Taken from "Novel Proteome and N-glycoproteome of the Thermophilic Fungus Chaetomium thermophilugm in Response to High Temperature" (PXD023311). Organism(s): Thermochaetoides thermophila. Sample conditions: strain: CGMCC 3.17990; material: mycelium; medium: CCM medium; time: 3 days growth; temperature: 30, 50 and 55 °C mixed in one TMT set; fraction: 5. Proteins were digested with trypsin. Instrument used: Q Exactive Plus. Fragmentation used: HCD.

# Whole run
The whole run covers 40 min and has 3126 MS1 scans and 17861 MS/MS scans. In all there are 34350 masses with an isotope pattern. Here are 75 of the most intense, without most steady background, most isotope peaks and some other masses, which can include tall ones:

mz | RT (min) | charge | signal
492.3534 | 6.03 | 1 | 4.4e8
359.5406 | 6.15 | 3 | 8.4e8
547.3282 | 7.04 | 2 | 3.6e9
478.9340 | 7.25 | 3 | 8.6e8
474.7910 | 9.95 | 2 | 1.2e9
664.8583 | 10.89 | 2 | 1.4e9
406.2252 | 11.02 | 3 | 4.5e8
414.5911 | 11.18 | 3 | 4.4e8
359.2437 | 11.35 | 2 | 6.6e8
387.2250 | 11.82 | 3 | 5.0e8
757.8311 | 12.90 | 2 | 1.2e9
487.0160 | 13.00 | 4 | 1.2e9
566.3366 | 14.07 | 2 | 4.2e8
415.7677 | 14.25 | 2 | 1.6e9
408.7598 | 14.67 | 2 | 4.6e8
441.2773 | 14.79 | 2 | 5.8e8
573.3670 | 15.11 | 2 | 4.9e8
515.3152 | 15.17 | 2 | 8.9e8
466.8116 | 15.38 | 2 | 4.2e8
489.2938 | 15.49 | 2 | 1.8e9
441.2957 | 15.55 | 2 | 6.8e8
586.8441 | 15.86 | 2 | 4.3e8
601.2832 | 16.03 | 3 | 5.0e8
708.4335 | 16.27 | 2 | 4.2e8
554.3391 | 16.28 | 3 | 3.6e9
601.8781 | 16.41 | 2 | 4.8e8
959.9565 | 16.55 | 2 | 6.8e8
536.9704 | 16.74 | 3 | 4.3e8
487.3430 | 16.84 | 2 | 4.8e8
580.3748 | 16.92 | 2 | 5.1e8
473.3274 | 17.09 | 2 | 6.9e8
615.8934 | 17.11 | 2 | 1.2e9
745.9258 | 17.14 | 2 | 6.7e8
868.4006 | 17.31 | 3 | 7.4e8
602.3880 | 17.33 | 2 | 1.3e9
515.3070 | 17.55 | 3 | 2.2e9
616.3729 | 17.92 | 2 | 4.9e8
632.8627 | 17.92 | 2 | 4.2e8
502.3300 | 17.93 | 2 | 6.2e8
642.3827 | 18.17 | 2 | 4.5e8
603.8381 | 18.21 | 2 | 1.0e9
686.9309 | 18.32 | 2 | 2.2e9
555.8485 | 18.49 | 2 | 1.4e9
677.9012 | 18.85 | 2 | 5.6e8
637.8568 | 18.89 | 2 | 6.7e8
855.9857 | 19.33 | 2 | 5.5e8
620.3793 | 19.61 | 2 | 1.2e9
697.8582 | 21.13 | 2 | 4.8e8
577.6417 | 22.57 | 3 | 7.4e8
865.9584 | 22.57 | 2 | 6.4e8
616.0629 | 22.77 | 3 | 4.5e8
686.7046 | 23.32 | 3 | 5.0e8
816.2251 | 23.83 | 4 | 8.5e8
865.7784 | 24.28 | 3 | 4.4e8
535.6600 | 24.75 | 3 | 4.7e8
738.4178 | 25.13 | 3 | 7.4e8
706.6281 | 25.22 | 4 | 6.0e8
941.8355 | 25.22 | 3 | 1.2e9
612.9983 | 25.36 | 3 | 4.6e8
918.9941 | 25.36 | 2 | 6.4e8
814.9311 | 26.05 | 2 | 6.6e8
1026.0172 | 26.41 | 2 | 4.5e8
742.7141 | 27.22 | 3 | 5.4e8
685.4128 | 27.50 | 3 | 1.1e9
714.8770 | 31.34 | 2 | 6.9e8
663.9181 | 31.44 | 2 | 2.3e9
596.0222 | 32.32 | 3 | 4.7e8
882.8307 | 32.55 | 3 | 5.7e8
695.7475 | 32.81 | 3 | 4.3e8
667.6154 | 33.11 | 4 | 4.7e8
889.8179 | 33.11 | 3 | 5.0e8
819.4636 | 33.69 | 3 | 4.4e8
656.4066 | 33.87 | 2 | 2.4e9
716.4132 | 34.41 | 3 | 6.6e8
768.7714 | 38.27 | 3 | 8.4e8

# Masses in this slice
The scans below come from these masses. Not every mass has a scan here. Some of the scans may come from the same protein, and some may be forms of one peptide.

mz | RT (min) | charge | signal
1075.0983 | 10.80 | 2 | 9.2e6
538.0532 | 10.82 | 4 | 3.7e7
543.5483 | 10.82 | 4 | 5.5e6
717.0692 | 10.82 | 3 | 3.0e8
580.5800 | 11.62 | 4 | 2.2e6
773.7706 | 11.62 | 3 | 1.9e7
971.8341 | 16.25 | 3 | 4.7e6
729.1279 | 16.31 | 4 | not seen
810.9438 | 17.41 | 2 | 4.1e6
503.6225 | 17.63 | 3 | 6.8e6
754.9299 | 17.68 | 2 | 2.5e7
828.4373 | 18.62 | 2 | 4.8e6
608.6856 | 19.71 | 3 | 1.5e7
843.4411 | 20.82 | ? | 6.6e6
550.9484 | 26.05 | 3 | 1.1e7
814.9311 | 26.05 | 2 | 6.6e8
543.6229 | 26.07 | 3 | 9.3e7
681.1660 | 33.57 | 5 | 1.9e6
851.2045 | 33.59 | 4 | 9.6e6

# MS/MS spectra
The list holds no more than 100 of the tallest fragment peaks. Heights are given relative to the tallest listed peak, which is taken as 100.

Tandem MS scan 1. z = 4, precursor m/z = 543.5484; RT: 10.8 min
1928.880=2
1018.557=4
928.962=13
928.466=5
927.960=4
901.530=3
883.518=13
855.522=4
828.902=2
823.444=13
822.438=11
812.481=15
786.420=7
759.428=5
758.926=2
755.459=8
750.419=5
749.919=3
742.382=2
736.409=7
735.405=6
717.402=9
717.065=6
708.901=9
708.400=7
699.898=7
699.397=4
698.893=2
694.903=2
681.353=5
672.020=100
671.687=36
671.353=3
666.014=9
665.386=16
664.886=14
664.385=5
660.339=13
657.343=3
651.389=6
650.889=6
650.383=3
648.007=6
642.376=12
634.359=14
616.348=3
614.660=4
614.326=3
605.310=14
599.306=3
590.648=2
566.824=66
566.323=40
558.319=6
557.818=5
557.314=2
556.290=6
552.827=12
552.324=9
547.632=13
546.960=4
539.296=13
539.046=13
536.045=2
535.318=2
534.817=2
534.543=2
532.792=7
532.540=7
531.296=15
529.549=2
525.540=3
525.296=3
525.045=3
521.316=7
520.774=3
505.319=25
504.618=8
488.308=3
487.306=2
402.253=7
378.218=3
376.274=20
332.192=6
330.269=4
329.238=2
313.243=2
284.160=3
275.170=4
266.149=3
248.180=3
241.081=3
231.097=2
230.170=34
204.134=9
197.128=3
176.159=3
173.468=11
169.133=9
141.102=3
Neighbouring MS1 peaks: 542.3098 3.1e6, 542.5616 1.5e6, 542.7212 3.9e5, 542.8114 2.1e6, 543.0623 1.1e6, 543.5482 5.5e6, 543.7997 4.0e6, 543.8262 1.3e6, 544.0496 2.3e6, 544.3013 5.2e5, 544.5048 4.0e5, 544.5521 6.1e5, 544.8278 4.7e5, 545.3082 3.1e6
Annotation: no ion series assigned
Top hit: unidentified

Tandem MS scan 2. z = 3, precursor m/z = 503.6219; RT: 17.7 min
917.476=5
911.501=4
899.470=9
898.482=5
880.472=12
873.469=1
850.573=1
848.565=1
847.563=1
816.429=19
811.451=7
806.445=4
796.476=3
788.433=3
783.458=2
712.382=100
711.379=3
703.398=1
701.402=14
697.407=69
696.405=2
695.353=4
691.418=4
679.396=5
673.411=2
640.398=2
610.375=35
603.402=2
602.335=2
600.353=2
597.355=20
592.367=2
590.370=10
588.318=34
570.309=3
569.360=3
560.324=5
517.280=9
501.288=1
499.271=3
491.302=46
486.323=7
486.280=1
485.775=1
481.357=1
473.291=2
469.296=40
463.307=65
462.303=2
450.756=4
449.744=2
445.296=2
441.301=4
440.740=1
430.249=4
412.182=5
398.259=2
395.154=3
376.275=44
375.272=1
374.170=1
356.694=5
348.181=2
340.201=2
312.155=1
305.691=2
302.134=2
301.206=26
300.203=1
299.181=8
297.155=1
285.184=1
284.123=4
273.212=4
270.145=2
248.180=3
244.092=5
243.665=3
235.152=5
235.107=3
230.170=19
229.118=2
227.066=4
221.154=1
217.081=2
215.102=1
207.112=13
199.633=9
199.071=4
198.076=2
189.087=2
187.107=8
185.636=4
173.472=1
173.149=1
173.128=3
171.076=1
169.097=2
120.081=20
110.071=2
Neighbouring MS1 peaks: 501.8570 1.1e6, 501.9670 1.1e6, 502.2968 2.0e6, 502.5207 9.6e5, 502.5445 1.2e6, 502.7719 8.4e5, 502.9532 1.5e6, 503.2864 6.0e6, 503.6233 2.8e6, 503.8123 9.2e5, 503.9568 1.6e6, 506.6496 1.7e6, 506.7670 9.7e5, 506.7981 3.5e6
Annotation: y1 +K[TMT6plex] at 376.275, y2 +S at 463.307, y3 +F at 610.375, y3++ at 305.691, y4 +S at 697.407, y5 +V at 796.476, y6 +D at 911.501, b1 +[TMT6plex]-A at 301.206, b2 +P at 398.259, b3 +A at 469.296, b4 +Q at 597.355, b5 +D at 712.382, b6 +V at 811.451, b7 +S at 898.482, y2-H2O at 445.296, y3-H2O at 592.367, y4-H2O at 679.396, y4-H2O++ at 340.201, b5-NH3 at 695.353, b7-H2O at 880.472, a1 at 273.212, a3 at 441.301, a4 at 569.360, a6 at 783.458, int. PA at 169.097, int. VS at 187.107, int. SF-CO at 207.112, int. DV at 215.102, int. SF at 235.107, int. QD at 244.092, int. DVS-H2O at 284.123, int. PAQ at 297.155, int. DVS at 302.134, int. PAQD at 412.182, Imm-F at 120.081, whole tag at 230.170
Top hit: [TMT6plex]-APAQDVSFSK[TMT6plex] via the M+1 peak
Confidence in the match: almost certain

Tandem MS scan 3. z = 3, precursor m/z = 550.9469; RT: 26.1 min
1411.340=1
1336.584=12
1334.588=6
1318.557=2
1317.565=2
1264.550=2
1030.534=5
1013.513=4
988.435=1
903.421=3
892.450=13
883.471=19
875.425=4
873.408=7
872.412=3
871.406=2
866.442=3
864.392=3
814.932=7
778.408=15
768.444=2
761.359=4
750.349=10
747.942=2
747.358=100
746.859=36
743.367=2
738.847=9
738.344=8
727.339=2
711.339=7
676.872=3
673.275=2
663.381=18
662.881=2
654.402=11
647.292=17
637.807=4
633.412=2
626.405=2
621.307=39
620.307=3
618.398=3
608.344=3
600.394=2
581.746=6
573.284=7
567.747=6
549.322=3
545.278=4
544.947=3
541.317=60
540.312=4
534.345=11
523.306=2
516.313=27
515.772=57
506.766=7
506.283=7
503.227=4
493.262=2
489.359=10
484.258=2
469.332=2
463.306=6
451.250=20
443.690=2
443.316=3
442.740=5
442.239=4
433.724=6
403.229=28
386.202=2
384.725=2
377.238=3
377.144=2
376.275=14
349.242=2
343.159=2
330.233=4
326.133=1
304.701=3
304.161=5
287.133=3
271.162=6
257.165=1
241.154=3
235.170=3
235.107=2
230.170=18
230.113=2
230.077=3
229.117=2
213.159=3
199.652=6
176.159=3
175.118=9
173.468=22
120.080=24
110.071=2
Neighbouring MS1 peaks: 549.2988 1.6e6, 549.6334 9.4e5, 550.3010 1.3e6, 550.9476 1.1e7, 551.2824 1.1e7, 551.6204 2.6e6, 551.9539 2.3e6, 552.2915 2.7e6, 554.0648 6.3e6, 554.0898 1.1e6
Annotation: y1 +K[TMT6plex] at 376.275, y2 +L at 489.359, y5++ +NFE[Cation:Na] at 451.250, y6 +E at 1030.534, y6++ at 515.772, y7++ +D at 573.284, y8++ +E at 637.807, b1 +[TMT6plex]-F at 377.238, b2 +E at 506.283, b3 +D at 621.307, b4 +E at 750.349, b5 +N at 864.392, y5-NH3++ at 442.740, y6-NH3 at 1013.513, y6-H2O++ at 506.766, a1 at 349.242, p-H2O+++ at 544.947, p-NH3+++ at 545.278, Imm-F at 120.080, whole tag at 230.170
Top hit: [TMT6plex]-FEDENFELK[TMT6plex] with a sodium ion in place of a proton (+21.982 Da) (unlocalised)
Confidence in the match: highly likely

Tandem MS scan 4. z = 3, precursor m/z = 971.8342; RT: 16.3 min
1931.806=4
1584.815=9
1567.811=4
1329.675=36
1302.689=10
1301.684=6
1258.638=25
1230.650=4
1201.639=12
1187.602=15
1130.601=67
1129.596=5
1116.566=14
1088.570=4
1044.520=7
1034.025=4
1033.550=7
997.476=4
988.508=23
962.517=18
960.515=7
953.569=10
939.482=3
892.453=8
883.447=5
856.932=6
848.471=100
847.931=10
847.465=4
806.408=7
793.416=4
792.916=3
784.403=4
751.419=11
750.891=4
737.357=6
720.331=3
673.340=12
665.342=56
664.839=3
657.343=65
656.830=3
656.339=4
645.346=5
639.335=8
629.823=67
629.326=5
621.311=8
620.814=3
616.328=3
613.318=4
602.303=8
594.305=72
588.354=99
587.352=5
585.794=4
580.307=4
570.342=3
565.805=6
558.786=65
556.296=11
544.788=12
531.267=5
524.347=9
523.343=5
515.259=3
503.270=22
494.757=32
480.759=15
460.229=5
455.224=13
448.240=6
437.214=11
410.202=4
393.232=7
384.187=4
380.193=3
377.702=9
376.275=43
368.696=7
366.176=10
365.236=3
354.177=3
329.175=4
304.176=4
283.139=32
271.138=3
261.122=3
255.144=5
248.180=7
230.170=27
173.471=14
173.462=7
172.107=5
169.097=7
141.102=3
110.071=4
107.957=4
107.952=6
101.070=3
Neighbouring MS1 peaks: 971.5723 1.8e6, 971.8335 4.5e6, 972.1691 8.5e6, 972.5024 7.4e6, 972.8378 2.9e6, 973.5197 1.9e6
Annotation: y1 +K[TMT6plex] at 376.275, y3 +PD at 588.354, y4 +Y at 751.419, y5 +P at 848.471, y6 +N at 962.517, y7 +A at 1033.550, y8 +P at 1130.601, y8++ at 565.805, y9 +A at 1201.639, y10 +T at 1302.689, y13 +PGQ at 1584.815, y13++ at 792.916, b1 +[TMT6plex]-Y at 393.232, b2 +Y at 556.296, b3 +T at 657.343, b6 +PPH at 988.508, b6++ at 494.757, b7 +Q at 1116.566, b7++ at 558.786, b8 +A at 1187.602, b8++ at 594.305, b9 +A at 1258.638, b9++ at 629.823, b10 +A at 1329.675, b10++ at 665.342, b13++ +PGQ at 806.408, b14++ +T at 856.932, b15++ +A at 892.453, y3-H2O at 570.342, y13-NH3++ at 784.403, b3-H2O at 639.335, b8-NH3++ at 585.794, b9-H2O++ at 620.814, b9-NH3++ at 621.311, b10-H2O++ at 656.339, b10-NH3++ at 656.830, b14-H2O++ at 847.931, b15-H2O++ at 883.447, a1 at 365.236, a6 at 960.515, a7 at 1088.570, a9 at 1230.650, a10 at 1301.684, int. AP-CO at 141.102, int. AP at 169.097, int. PY at 261.122, int. QAA at 271.138, int. PGQ at 283.139, int. APGQ at 354.177, int. PANP at 380.193, int. PGQT at 384.187, int. PGQTA at 455.224, int. PPHQ at 460.229, int. PPHQA at 531.267, int. PPHQAA at 602.303, Imm-Q at 101.070, Imm-H at 110.071, whole tag at 230.170, y13++ M+1 at 793.416
Top hit: [TMT6plex]-YYTPPHQAAAPGQTAPANPYPDK[TMT6plex]
Confidence in the match: almost certain

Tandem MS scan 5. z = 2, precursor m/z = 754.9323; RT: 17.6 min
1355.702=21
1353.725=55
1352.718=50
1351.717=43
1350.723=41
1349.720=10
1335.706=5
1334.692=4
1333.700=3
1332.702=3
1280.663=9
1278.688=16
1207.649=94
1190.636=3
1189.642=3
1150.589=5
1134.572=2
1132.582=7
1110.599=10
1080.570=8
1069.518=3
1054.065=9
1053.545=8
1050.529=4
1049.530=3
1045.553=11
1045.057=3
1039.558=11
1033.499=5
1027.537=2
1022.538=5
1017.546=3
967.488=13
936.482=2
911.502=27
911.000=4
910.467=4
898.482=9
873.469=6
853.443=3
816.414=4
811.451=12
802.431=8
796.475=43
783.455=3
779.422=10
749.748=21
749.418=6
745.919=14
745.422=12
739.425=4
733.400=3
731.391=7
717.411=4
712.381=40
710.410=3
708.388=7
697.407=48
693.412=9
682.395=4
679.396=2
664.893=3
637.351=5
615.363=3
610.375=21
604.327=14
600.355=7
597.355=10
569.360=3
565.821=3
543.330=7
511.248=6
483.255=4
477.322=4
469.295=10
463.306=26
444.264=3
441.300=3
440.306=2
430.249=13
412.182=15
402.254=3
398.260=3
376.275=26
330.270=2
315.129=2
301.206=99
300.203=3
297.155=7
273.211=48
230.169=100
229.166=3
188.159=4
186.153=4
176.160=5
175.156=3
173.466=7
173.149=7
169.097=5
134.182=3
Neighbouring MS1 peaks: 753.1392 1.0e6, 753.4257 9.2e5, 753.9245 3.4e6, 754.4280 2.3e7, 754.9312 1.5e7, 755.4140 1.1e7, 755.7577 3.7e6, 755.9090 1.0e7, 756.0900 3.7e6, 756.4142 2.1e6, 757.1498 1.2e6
Annotation: y1 +K[TMT6plex] at 376.275, y2 +S at 463.306, y3 +F at 610.375, y4 +S at 697.407, y5 +V at 796.475, y6 +D at 911.502, y7 +Q at 1039.558, y8 +A at 1110.599, y9 +P at 1207.649, y9++ at 604.327, b1 +[TMT6plex]-A at 301.206, b2 +P at 398.260, b3 +A at 469.295, b4 +Q at 597.355, b5 +D at 712.381, b6 +V at 811.451, b7 +S at 898.482, b8 +F at 1045.553, b9 +S at 1132.582, y4-H2O at 679.396, y7-NH3 at 1022.538, y9-H2O at 1189.642, b8-H2O at 1027.537, a1 at 273.211, a3 at 441.300, a4 at 569.360, a6 at 783.455, p-H2O++ at 745.422, p-NH3++ at 745.919, int. PA at 169.097, int. PAQ at 297.155, int. AQD at 315.129, int. PAQD at 412.182, int. PAQDV at 511.248, whole tag at 230.169, y9-H2O M+1 at 1190.636
Top hit: [TMT6plex]-APAQDVSFSK[TMT6plex] via the M+1 peak
Confidence in the match: almost certain

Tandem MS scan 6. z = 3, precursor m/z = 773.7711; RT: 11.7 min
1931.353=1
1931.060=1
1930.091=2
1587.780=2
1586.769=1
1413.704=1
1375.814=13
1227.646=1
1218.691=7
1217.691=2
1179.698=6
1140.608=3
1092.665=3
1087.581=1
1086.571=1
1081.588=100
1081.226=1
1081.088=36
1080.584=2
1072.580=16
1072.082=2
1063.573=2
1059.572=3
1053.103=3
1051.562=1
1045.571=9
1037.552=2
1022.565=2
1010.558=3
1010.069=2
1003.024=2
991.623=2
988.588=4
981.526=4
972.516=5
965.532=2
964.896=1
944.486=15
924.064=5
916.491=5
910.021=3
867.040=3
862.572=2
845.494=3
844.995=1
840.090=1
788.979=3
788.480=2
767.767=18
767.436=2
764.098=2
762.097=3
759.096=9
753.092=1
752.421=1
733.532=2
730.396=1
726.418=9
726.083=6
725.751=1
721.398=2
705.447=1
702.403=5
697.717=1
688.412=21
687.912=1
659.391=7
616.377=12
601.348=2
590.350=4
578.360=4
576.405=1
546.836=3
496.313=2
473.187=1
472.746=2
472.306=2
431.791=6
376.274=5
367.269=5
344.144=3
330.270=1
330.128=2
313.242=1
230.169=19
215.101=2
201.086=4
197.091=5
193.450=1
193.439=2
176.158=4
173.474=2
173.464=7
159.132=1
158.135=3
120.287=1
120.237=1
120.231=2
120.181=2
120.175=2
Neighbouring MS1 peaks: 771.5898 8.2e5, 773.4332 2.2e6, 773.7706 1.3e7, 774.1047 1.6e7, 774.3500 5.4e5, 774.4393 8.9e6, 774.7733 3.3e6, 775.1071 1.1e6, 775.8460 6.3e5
Annotation: y1 +K[TMT6plex] at 376.274, y2 +K[TMT6plex] at 733.532, y2++ at 367.269, y3 +E at 862.572, y3++ at 431.791, y4 +E at 991.623, y4++ at 496.313, y5 +T at 1092.665, y5++ at 546.836, y6 +S at 1179.698, y6++ at 590.350, y8 +PV at 1375.814, y8++ at 688.412, y9++ +K[TMT6plex] at 867.040, y10++ +N at 924.064, y11++ +E at 988.588, y11+++ at 659.391, y12++ +E at 1053.103, y12+++ at 702.403, y13+++ +A at 726.083, b2 +[Acetyl]-TA at 215.101, b3 +E at 344.144, b4 +E at 473.187, b6 +NK[TMT6plex] at 944.486, b6++ at 472.746, b8 +PV at 1140.608, b9 +S at 1227.646, b12 +TEE at 1586.769, b13++ +K[TMT6plex] at 972.516, b2-H2O at 197.091, a6 at 916.491, p-H2O+++ at 767.767, int. AEE at 330.128, int. ENK[TMT6plex] at 601.348, int. EENK[TMT6plex] at 730.396, whole tag at 230.169, y13+++ M+1 at 726.418, b12 M+1 at 1587.780
Top hit: [Acetyl]-TAEENK[TMT6plex]PVSTEEK[TMT6plex]K[TMT6plex]
Confidence in the match: almost certain

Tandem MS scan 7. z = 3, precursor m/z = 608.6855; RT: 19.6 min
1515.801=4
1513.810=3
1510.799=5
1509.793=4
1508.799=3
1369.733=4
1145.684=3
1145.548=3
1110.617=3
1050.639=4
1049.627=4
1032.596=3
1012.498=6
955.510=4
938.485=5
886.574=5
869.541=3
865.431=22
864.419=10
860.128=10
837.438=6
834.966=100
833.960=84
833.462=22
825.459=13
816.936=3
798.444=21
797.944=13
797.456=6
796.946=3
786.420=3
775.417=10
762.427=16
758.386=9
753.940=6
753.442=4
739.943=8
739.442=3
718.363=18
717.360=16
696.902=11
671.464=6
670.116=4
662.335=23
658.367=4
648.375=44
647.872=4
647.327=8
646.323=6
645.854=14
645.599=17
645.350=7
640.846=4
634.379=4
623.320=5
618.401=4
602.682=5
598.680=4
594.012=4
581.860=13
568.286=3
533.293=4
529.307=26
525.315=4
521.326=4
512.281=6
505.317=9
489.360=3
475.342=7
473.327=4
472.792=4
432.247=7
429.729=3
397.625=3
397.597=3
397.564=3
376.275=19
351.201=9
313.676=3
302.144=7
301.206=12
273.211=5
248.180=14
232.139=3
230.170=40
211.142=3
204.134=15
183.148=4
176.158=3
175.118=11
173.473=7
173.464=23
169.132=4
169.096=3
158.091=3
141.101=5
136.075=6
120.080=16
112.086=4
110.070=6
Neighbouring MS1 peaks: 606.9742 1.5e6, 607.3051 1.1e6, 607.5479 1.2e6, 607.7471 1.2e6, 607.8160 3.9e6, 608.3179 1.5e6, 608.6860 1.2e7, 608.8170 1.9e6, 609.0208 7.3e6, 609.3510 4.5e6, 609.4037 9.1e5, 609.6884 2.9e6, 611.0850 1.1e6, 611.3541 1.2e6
Annotation: y1 +R at 175.118, y2 +G at 232.139, y5 +PIS at 529.307, y6 +K[TMT6plex] at 886.574, y7 +Y at 1049.627, y7++ at 525.315, y8++ +I at 581.860, y11++ +MTE at 762.427, b1 +[TMT6plex]-A at 301.206, b2 +M at 432.247, b3 +T at 533.293, b4 +E at 662.335, b5 +I at 775.417, b6 +Y at 938.485, b7++ +K[TMT6plex] at 648.375, b8++ +P at 696.902, b9++ +I at 753.442, b10++ +S at 796.946, b11++ +G at 825.459, y1-NH3 at 158.091, y3-NH3 at 302.144, y5-NH3 at 512.281, y6-NH3 at 869.541, y7-NH3 at 1032.596, y8-NH3 at 1145.684, a1 at 273.211, p-H2O+++ at 602.682, Imm-R-NH3 at 112.086, Imm-Y at 136.075, whole tag at 230.170, b9++ M+1 at 753.940, y7 M+1 at 1050.639
Top hit: [TMT6plex]-AMTEIYK[TMT6plex]PISGR
Confidence in the match: almost certain

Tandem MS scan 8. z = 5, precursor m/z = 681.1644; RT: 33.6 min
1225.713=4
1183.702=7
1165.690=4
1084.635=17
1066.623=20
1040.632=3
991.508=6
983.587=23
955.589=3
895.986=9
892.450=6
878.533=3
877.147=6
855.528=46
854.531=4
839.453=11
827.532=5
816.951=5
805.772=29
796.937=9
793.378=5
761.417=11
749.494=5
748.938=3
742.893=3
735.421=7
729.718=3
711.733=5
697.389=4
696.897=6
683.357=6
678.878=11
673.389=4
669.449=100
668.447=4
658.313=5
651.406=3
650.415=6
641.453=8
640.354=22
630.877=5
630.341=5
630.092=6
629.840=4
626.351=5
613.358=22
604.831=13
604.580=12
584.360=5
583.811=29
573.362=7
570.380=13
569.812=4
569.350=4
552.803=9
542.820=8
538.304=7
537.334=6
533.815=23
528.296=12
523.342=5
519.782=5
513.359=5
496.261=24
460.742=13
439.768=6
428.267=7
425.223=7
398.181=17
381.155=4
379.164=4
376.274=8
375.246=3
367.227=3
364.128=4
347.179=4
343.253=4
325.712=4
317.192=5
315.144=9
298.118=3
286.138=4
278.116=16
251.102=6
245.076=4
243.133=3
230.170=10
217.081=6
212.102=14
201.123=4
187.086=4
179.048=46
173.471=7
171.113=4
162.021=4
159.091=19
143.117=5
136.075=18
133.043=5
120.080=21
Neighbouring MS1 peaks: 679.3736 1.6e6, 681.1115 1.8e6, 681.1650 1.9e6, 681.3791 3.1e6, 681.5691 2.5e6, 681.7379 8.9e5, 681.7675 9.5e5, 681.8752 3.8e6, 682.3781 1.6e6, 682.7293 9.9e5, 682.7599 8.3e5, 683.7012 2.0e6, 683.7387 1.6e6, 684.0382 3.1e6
Annotation: y3 +AAR at 317.192, y6 +PED at 658.313, y9 +PLK[TMT6plex] at 1225.713, y9++ at 613.358, y10++ +M at 678.878, y11++ +L at 735.421, y12++ +Y at 816.951, y14++ +GT at 895.986, b1 +[TMT6plex]-H at 367.227, b4++ +PDN at 347.179, b6++ +VG at 425.223, b7++ +A at 460.742, b8 +A at 991.508, b8++ at 496.261, b9++ +L at 552.803, b12++ +FGG at 683.357, Imm-F at 120.080, Imm-Y at 136.075, whole tag at 230.170
Top hit: [TMT6plex]-HPDNVGAALFGGFVGTYLMPLK[TMT6plex]PEDAAR
Confidence in the match: almost certain

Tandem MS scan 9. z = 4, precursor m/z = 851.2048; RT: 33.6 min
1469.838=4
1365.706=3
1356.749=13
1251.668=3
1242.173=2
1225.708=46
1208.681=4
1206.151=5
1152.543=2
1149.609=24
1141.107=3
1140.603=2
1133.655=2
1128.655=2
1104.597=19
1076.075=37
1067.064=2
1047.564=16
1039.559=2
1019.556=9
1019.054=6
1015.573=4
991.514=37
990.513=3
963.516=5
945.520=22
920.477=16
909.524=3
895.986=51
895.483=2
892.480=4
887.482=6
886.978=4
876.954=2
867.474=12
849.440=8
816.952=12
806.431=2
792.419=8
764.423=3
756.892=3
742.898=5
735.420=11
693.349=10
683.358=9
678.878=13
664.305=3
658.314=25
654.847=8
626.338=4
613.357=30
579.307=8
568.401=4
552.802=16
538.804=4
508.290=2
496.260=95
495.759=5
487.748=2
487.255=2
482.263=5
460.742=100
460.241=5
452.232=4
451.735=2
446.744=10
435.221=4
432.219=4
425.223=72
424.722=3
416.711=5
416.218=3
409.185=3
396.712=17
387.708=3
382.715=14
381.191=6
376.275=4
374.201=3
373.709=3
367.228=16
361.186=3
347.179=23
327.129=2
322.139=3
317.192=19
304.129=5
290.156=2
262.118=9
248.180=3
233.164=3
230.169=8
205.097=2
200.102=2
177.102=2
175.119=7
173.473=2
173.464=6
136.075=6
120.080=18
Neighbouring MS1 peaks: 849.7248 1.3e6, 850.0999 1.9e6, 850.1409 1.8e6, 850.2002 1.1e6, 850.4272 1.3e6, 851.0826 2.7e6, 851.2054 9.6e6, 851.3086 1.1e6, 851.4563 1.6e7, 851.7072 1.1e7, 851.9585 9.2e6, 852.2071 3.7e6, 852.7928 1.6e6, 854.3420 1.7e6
The same neutral mass as scan 8, in a different charge state and at about the same time. Shared peaks include that scan's y3, y6, y9, y9++, y10++, y11++, y12++ and y14++.
Annotation: y1 +R at 175.119, y3 +AA at 317.192, y4 +D at 432.219, y6 +PE at 658.314, y7 +K[TMT6plex] at 1015.573, y7++ at 508.290, y8 +L at 1128.655, y9 +P at 1225.708, y9++ at 613.357, y10 +M at 1356.749, y10++ at 678.878, y11 +L at 1469.838, y11++ at 735.420, y12++ +Y at 816.952, y13++ +T at 867.474, y14++ +G at 895.986, y15++ +V at 945.520, y16++ +F at 1019.054, y17++ +G at 1047.564, y18++ +G at 1076.075, y19++ +F at 1149.609, y20++ +L at 1206.151, b1 +[TMT6plex]-H at 367.228, b3 +PD at 579.307, b3++ at 290.156, b4 +N at 693.349, b4++ at 347.179, b5 +V at 792.419, b5++ at 396.712, b6 +G at 849.440, b6++ at 425.223, b7 +A at 920.477, b7++ at 460.742, b8 +A at 991.514, b8++ at 496.260, b9 +L at 1104.597, b9++ at 552.802, b10 +F at 1251.668, b10++ at 626.338, b11++ +G at 654.847, b12 +G at 1365.706, b12++ at 683.358, b13++ +F at 756.892, b14++ +V at 806.431, y9-NH3 at 1208.681, y14-H2O++ at 886.978, y18-H2O++ at 1067.064, y19-H2O++ at 1140.603, b5-H2O++ at 387.708, b6-H2O++ at 416.218, b6-NH3++ at 416.711, b7-H2O++ at 451.735, b7-NH3++ at 452.232, b8-H2O++ at 487.255, b8-NH3++ at 487.748, b16-NH3++ at 876.954, a5 at 764.423, a7 at 892.480, a8 at 963.516, int. FG-CO at 177.102, int. GAA at 200.102, int. FG at 205.097, int. FGG at 262.118, int. GTY-H2O at 304.129, int. GTY at 322.139, int. PDN at 327.129, int. GGFV at 361.186, int. FGGF at 409.185, int. GTYL at 435.221, int. PLK[TMT6plex] at 568.401, int. PLK[TMT6plex]PED at 909.524, Imm-F at 120.080, Imm-Y at 136.075, whole tag at 230.169, y14-H2O++ M+1 at 887.482, y16++ M+1 at 1019.556, y19-H2O++ M+1 at 1141.107
Top hit: [TMT6plex]-HPDNVGAALFGGFVGTYLMPLK[TMT6plex]PEDAAR
Confidence in the match: almost certain

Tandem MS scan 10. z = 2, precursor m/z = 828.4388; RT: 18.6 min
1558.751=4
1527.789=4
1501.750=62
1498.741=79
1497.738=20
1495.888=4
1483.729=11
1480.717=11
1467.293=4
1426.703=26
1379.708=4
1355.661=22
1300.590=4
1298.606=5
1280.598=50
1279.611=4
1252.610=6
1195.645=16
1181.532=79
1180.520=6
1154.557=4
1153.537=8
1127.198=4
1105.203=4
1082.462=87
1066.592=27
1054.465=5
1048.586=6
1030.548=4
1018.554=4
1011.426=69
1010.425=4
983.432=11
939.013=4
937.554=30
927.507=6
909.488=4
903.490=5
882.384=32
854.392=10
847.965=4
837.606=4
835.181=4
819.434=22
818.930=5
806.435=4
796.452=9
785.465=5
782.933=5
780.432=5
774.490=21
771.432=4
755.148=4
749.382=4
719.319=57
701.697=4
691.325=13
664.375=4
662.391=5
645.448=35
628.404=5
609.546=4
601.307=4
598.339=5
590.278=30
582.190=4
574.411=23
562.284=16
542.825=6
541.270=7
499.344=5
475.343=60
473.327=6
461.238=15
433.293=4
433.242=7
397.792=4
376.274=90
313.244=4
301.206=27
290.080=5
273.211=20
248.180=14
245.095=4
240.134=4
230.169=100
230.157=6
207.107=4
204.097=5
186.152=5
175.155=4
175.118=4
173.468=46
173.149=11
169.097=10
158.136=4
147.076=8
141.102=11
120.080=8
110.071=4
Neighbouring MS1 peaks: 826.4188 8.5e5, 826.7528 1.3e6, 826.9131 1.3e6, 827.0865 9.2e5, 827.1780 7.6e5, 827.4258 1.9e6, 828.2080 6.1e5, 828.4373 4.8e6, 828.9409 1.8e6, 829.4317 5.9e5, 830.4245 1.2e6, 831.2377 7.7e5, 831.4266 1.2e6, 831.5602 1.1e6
Annotation: y1 +K[TMT6plex] at 376.274, y2 +V at 475.343, y3 +V at 574.411, y4 +A at 645.448, y5 +E at 774.490, y6 +Y at 937.554, y7 +E at 1066.592, y8 +E at 1195.645, y9 +C[Carbamidomethyl] at 1355.661, b1 +[TMT6plex]-A at 301.206, b2 +C[Carbamidomethyl] at 461.238, b3 +E at 590.278, b4 +E at 719.319, b5 +Y at 882.384, b6 +E at 1011.426, b7 +A at 1082.462, b8 +V at 1181.532, b9 +V at 1280.598, y7-H2O at 1048.586, a1 at 273.211, a2 at 433.242, a3 at 562.284, a4 at 691.325, a5 at 854.392, a6 at 983.432, a7 at 1054.465, a8 at 1153.537, a9 at 1252.610, p-H2O++ at 819.434, int. C[Carbamidomethyl]E at 290.080, whole tag at 230.169
Top hit: [TMT6plex]-AC[Carbamidomethyl]EEYEAVVK[TMT6plex]
Confidence in the match: almost certain

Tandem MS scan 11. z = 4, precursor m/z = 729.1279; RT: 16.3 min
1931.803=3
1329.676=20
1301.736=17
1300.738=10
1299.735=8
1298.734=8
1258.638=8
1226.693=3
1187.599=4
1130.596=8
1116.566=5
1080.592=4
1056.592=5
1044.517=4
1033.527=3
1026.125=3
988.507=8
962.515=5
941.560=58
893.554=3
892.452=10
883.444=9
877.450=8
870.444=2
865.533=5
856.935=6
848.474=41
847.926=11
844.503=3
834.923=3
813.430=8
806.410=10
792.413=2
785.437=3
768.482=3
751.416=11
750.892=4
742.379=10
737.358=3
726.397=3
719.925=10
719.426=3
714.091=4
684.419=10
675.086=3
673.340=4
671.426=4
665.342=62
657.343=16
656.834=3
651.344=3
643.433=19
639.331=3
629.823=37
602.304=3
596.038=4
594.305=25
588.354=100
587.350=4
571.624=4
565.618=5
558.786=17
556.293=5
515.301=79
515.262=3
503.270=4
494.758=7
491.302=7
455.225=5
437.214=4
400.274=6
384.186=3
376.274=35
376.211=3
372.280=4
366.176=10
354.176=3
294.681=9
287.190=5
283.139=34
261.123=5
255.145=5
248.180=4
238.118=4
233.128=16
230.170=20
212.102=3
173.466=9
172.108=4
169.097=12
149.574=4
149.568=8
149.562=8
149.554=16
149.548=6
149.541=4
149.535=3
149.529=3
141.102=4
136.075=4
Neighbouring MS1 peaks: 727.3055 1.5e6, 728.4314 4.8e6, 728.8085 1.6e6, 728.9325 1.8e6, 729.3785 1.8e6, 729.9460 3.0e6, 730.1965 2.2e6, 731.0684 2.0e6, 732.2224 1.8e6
The same neutral mass as scan 4, at another charge and at about the same time. The peaks in common include scan 4's b14++, b15++, y1, y3, y4, y5, y6 and y8.
Annotation: y1 +K[TMT6plex] at 376.274, y2 +D at 491.302, y3 +P at 588.354, y3++ at 294.681, y4 +Y at 751.416, y4++ at 376.211, y5 +P at 848.474, y6 +N at 962.515, y8 +PA at 1130.596, b2 +[TMT6plex]-YY at 556.293, b3 +T at 657.343, b6 +PPH at 988.507, b6++ at 494.758, b7 +Q at 1116.566, b7++ at 558.786, b8 +A at 1187.599, b8++ at 594.305, b9 +A at 1258.638, b9++ at 629.823, b10 +A at 1329.676, b10++ at 665.342, b12++ +PG at 742.379, b13++ +Q at 806.410, b14++ +T at 856.935, b15++ +A at 892.452, b3-H2O at 639.331, b10-NH3++ at 656.834, b14-H2O++ at 847.926, b15-H2O++ at 883.444, int. AP-CO at 141.102, int. AP at 169.097, int. NP at 212.102, int. PY-CO at 233.128, int. PY at 261.123, int. PGQ at 283.139, int. APGQ at 354.176, int. PGQT at 384.186, int. PGQTA at 455.225, int. PPHQAA at 602.304, Imm-Y at 136.075, whole tag at 230.170
Top hit: [TMT6plex]-YYTPPHQAAAPGQTAPANPYPDK[TMT6plex]
Confidence in the match: almost certain
Probable co-eluting peptide: [TMT6plex]-GIDPNSPGIK[TMT6plex] [z=2] - b2 at 400.274, b3 at 515.301, y4 at 643.433, b5 at 726.397, b6 at 813.430, y6 at 844.503, y7 at 941.560, y8 at 1056.592, b9 at 1080.592

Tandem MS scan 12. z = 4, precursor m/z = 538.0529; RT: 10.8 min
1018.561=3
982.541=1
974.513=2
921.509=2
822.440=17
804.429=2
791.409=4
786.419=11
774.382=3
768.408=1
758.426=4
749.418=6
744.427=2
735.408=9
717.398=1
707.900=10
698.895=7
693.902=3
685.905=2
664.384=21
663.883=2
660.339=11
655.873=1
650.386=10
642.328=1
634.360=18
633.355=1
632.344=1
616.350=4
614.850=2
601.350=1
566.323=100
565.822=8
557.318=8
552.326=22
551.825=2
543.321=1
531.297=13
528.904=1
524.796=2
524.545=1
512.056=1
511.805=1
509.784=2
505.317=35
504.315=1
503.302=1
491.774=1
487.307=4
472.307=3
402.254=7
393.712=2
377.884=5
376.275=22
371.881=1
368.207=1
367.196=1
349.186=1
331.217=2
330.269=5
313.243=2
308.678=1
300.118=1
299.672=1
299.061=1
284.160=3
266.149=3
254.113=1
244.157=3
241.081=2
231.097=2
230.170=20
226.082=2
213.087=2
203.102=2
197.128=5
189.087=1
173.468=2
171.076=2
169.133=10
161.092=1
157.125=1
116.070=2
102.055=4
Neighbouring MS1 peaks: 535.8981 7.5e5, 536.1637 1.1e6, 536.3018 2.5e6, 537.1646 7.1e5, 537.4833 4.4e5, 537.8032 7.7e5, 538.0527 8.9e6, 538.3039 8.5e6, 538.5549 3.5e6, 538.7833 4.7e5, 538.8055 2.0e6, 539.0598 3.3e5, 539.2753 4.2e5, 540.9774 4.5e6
Annotation: y1 +K[TMT6plex] at 376.275, y2 +E at 505.317, y3 +E at 634.360, y4 +T at 735.408, y4++ at 368.207, y5 +S at 822.440, y6 +V at 921.509, y7 +P at 1018.561, y7++ at 509.784, b1 +[TMT6plex]-T at 331.217, b2 +A at 402.254, b3 +E at 531.297, b4 +E at 660.339, b5 +N at 774.382, b6++ +K[TMT6plex] at 566.323, b7++ +P at 614.850, b8++ +V at 664.384, b9++ +S at 707.900, b10++ +T at 758.426, y2-H2O at 487.307, y2-H2O++ at 244.157, y3-H2O at 616.350, y3-H2O++ at 308.678, y4-H2O at 717.398, y5-H2O at 804.429, b4-H2O at 642.328, b6-H2O++ at 557.318, b8-NH3++ at 655.873, b9-H2O++ at 698.895, b10-H2O++ at 749.418, a3 at 503.302, a4 at 632.344, int. ST-CO at 161.092, int. PV-CO at 169.133, int. ST-H2O at 171.076, int. ST at 189.087, int. PV at 197.128, int. TE-CO at 203.102, int. TE-H2O at 213.087, int. TE at 231.097, int. PVS-H2O at 266.149, int. PVS at 284.160, int. NK[TMT6plex] at 472.307, int. ENK[TMT6plex] at 601.350, Imm-E at 102.055, whole tag at 230.170
Top hit: [TMT6plex]-TAEENK[TMT6plex]PVSTEEK[TMT6plex]
Confidence in the match: almost certain

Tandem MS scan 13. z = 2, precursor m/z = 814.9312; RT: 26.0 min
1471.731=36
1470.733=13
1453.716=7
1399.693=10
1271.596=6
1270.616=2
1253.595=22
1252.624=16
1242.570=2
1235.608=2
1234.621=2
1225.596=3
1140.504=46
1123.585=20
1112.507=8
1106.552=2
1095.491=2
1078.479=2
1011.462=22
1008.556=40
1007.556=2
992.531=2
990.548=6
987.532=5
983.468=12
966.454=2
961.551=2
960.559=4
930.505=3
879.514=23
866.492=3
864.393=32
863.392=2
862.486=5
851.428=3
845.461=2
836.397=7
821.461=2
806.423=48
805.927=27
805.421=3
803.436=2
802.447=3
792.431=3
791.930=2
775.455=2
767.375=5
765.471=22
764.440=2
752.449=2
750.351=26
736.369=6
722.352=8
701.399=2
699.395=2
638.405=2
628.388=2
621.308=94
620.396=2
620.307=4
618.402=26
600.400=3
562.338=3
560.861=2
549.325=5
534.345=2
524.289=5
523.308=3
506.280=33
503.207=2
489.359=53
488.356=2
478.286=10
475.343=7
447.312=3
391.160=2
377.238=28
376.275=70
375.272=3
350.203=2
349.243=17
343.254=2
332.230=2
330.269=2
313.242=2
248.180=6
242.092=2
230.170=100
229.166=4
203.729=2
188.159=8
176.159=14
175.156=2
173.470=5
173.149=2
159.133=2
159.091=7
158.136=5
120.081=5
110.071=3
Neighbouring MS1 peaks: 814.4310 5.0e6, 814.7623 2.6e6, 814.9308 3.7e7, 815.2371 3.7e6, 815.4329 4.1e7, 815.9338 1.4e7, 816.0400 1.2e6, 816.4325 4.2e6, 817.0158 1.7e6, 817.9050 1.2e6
Against scan 3, this peptide measures about 21.97 Da lighter. The peaks in common include that scan's b1, b2, b3, b4, b5, y1 and y2. Shifted by that mass: scan 3's y6 to 1008.556.
Annotation: y1 +K[TMT6plex] at 376.275, y2 +L at 489.359, y3 +E at 618.402, y4 +F at 765.471, y5 +N at 879.514, y6 +E at 1008.556, y7 +D at 1123.585, y8 +E at 1252.624, b1 +[TMT6plex]-F at 377.238, b2 +E at 506.280, b3 +D at 621.308, b4 +E at 750.351, b5 +N at 864.393, b6 +F at 1011.462, b7 +E at 1140.504, b8 +L at 1253.595, y5-NH3 at 862.486, y6-H2O at 990.548, y7-NH3 at 1106.552, y8-H2O at 1234.621, y8-NH3 at 1235.608, a1 at 349.243, a2 at 478.286, a4 at 722.352, a5 at 836.397, a6 at 983.468, a7 at 1112.507, a8 at 1225.596, p-H2O++ at 805.927, p-NH3++ at 806.423, int. ENF at 391.160, Imm-F at 120.081, whole tag at 230.170
Top hit: [TMT6plex]-FEDENFELK[TMT6plex]
Confidence in the match: almost certain

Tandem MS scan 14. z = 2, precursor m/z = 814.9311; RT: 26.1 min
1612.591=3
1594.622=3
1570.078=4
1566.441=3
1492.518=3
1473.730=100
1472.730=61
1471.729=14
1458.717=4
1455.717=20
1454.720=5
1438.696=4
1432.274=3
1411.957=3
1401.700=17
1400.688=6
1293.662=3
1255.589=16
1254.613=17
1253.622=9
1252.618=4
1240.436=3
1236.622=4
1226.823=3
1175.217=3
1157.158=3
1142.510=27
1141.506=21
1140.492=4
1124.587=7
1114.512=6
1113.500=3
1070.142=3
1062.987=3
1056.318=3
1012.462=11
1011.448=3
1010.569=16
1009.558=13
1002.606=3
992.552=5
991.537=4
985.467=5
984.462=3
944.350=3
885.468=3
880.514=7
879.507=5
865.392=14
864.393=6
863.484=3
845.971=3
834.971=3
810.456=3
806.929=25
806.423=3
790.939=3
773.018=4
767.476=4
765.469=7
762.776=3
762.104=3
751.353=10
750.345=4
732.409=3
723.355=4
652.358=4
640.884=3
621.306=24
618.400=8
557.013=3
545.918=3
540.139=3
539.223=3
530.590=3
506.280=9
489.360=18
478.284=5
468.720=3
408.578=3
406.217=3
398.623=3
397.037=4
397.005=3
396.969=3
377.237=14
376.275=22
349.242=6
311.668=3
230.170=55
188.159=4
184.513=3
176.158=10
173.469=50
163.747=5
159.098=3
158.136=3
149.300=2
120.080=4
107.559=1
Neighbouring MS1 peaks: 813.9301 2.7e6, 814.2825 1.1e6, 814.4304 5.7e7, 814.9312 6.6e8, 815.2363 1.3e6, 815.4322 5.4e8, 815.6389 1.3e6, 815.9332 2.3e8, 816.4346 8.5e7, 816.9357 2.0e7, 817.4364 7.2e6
Same precursor as scan 13 and at about the same time. The peaks in common include that scan's b6, b7, y1, y2, y3, y4, y5 and y8.
Annotation: y1 +K[TMT6plex] at 376.275, y2 +L at 489.360, y3 +E at 618.400, y4 +F at 765.469, y5 +N at 879.507, y8 +EDE at 1252.618, b1 +[TMT6plex]-F at 377.237, b2 +E at 506.280, b3 +D at 621.306, b4 +E at 750.345, b5 +N at 864.393, b6 +F at 1011.448, b7 +E at 1140.492, y6-NH3 at 991.537, a1 at 349.242, a2 at 478.284, p-NH3++ at 806.423, Imm-F at 120.080, whole tag at 230.170
Top hit: [TMT6plex]-FEDENFELK[TMT6plex]
Confidence in the match: almost certain

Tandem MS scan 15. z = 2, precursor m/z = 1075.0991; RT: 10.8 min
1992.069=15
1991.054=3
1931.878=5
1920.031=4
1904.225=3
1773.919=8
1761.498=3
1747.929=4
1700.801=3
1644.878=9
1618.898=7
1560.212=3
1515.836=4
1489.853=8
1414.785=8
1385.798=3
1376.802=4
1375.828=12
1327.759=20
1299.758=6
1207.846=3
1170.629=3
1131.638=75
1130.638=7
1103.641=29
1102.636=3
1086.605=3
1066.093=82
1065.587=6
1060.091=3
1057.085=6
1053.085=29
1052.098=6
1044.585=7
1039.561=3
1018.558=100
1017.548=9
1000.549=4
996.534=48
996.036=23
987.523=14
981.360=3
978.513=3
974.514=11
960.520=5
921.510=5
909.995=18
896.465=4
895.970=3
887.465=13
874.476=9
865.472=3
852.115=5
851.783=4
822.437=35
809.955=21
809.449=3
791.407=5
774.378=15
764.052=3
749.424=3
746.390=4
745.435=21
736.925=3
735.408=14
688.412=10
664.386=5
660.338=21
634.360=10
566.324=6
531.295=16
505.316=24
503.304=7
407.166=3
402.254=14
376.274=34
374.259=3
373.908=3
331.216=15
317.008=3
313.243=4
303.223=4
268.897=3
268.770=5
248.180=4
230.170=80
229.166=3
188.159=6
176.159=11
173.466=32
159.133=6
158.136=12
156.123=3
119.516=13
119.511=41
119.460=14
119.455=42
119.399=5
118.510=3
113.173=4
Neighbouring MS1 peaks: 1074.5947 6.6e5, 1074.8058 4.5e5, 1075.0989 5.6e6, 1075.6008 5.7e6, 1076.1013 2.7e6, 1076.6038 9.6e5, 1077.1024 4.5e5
Same neutral mass as scan 12, in a different charge state and at about the same time. Shared peaks include scan 12's b8++, y1, y2, y3, y4, y5, y6 and y7.
Annotation: y1 +K[TMT6plex] at 376.274, y2 +E at 505.316, y3 +E at 634.360, y4 +T at 735.408, y5 +S at 822.437, y6 +V at 921.510, y7 +P at 1018.558, y8 +K[TMT6plex] at 1375.828, y8++ at 688.412, y9 +N at 1489.853, y9++ at 745.435, y10 +E at 1618.898, y10++ at 809.955, y11 +E at 1747.929, y11++ at 874.476, y12++ +A at 909.995, b1 +[TMT6plex]-T at 331.216, b2 +A at 402.254, b3 +E at 531.295, b4 +E at 660.338, b5 +N at 774.378, b6 +K[TMT6plex] at 1131.638, b6++ at 566.324, b8 +PV at 1327.759, b8++ at 664.386, b9 +S at 1414.785, b10 +T at 1515.836, b11 +E at 1644.878, b12 +E at 1773.919, b12++ at 887.465, y7-H2O at 1000.549, y9-NH3++ at 736.925, y11-H2O++ at 865.472, b10-H2O++ at 749.424, a1 at 303.223, a2 at 374.259, a3 at 503.304, a5 at 746.390, a6 at 1103.641, a8 at 1299.758, p-H2O++ at 1066.093, whole tag at 230.170
Top hit: [TMT6plex]-TAEENK[TMT6plex]PVSTEEK[TMT6plex]
Confidence in the match: almost certain

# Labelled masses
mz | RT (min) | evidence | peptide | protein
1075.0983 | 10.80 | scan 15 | [TMT6plex]-TAEENK[TMT6plex]PVSTEEK[TMT6plex] | peptidylprolyl isomerase (G0S9J9)
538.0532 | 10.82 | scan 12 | [TMT6plex]-TAEENK[TMT6plex]PVSTEEK[TMT6plex] | peptidylprolyl isomerase (G0S9J9)
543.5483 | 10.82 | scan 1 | unknown | -
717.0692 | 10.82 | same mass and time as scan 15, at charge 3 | [TMT6plex]-TAEENK[TMT6plex]PVSTEEK[TMT6plex] | peptidylprolyl isomerase (G0S9J9)
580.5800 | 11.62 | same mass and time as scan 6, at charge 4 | [Acetyl]-TAEENK[TMT6plex]PVSTEEK[TMT6plex]K[TMT6plex] | peptidylprolyl isomerase (G0S9J9)
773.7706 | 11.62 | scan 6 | [Acetyl]-TAEENK[TMT6plex]PVSTEEK[TMT6plex]K[TMT6plex] | peptidylprolyl isomerase (G0S9J9)
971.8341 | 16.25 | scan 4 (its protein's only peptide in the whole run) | [TMT6plex]-YYTPPHQAAAPGQTAPANPYPDK[TMT6plex] | Coatomer subunit zeta (G0SCG5) (rests on one peptide)
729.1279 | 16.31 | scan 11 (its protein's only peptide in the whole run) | [TMT6plex]-YYTPPHQAAAPGQTAPANPYPDK[TMT6plex] | Coatomer subunit zeta (G0SCG5) (rests on one peptide)
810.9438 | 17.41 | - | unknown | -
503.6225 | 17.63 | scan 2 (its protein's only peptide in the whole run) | [TMT6plex]-APAQDVSFSK[TMT6plex] via the M+1 peak | Coatomer subunit zeta (G0SCG5) (rests on one peptide)
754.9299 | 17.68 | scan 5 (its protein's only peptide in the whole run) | [TMT6plex]-APAQDVSFSK[TMT6plex] via the M+1 peak | Coatomer subunit zeta (G0SCG5) (rests on one peptide)
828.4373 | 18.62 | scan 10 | [TMT6plex]-AC[Carbamidomethyl]EEYEAVVK[TMT6plex] | Putative hmp1 protein (G0SDC0)
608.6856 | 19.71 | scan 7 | [TMT6plex]-AMTEIYK[TMT6plex]PISGR | Putative hmp1 protein (G0SDC0)
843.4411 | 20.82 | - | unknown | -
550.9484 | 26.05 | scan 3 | [TMT6plex]-FEDENFELK[TMT6plex] and a sodium ion in place of a proton (+21.982 Da), position not fixed by the fragments | peptidylprolyl isomerase (G0S9J9)
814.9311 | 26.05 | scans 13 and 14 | [TMT6plex]-FEDENFELK[TMT6plex] | peptidylprolyl isomerase (G0S9J9)
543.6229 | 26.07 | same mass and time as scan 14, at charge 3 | [TMT6plex]-FEDENFELK[TMT6plex] | peptidylprolyl isomerase (G0S9J9)
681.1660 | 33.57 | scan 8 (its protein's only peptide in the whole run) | [TMT6plex]-HPDNVGAALFGGFVGTYLMPLK[TMT6plex]PEDAAR | Homoserine kinase (G0SE72) (rests on one peptide)
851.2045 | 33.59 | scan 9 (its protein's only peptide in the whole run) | [TMT6plex]-HPDNVGAALFGGFVGTYLMPLK[TMT6plex]PEDAAR | Homoserine kinase (G0SE72) (rests on one peptide)

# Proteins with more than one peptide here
- Scans 2, 4, 5 and 11: 2 peptides of Coatomer subunit zeta (CTHT_0057140, G0SCG5, Chaetomium thermophilum). These scans cover residues 27-49 and 160-169 of its 197 residues.
- Scans 3, 6, 12, 13, 14 and 15: 3 peptides of peptidylprolyl isomerase (CTHT_0046150, G0S9J9, Chaetomium thermophilum). These scans cover residues 2-15 and 104-112 of its 382 residues.
- Scans 7 and 10: 2 peptides of Putative hmp1 protein (CTHT_0051240, G0SDC0, Chaetomium thermophilum). These scans cover residues 73-84 and 102-111 of its 644 residues.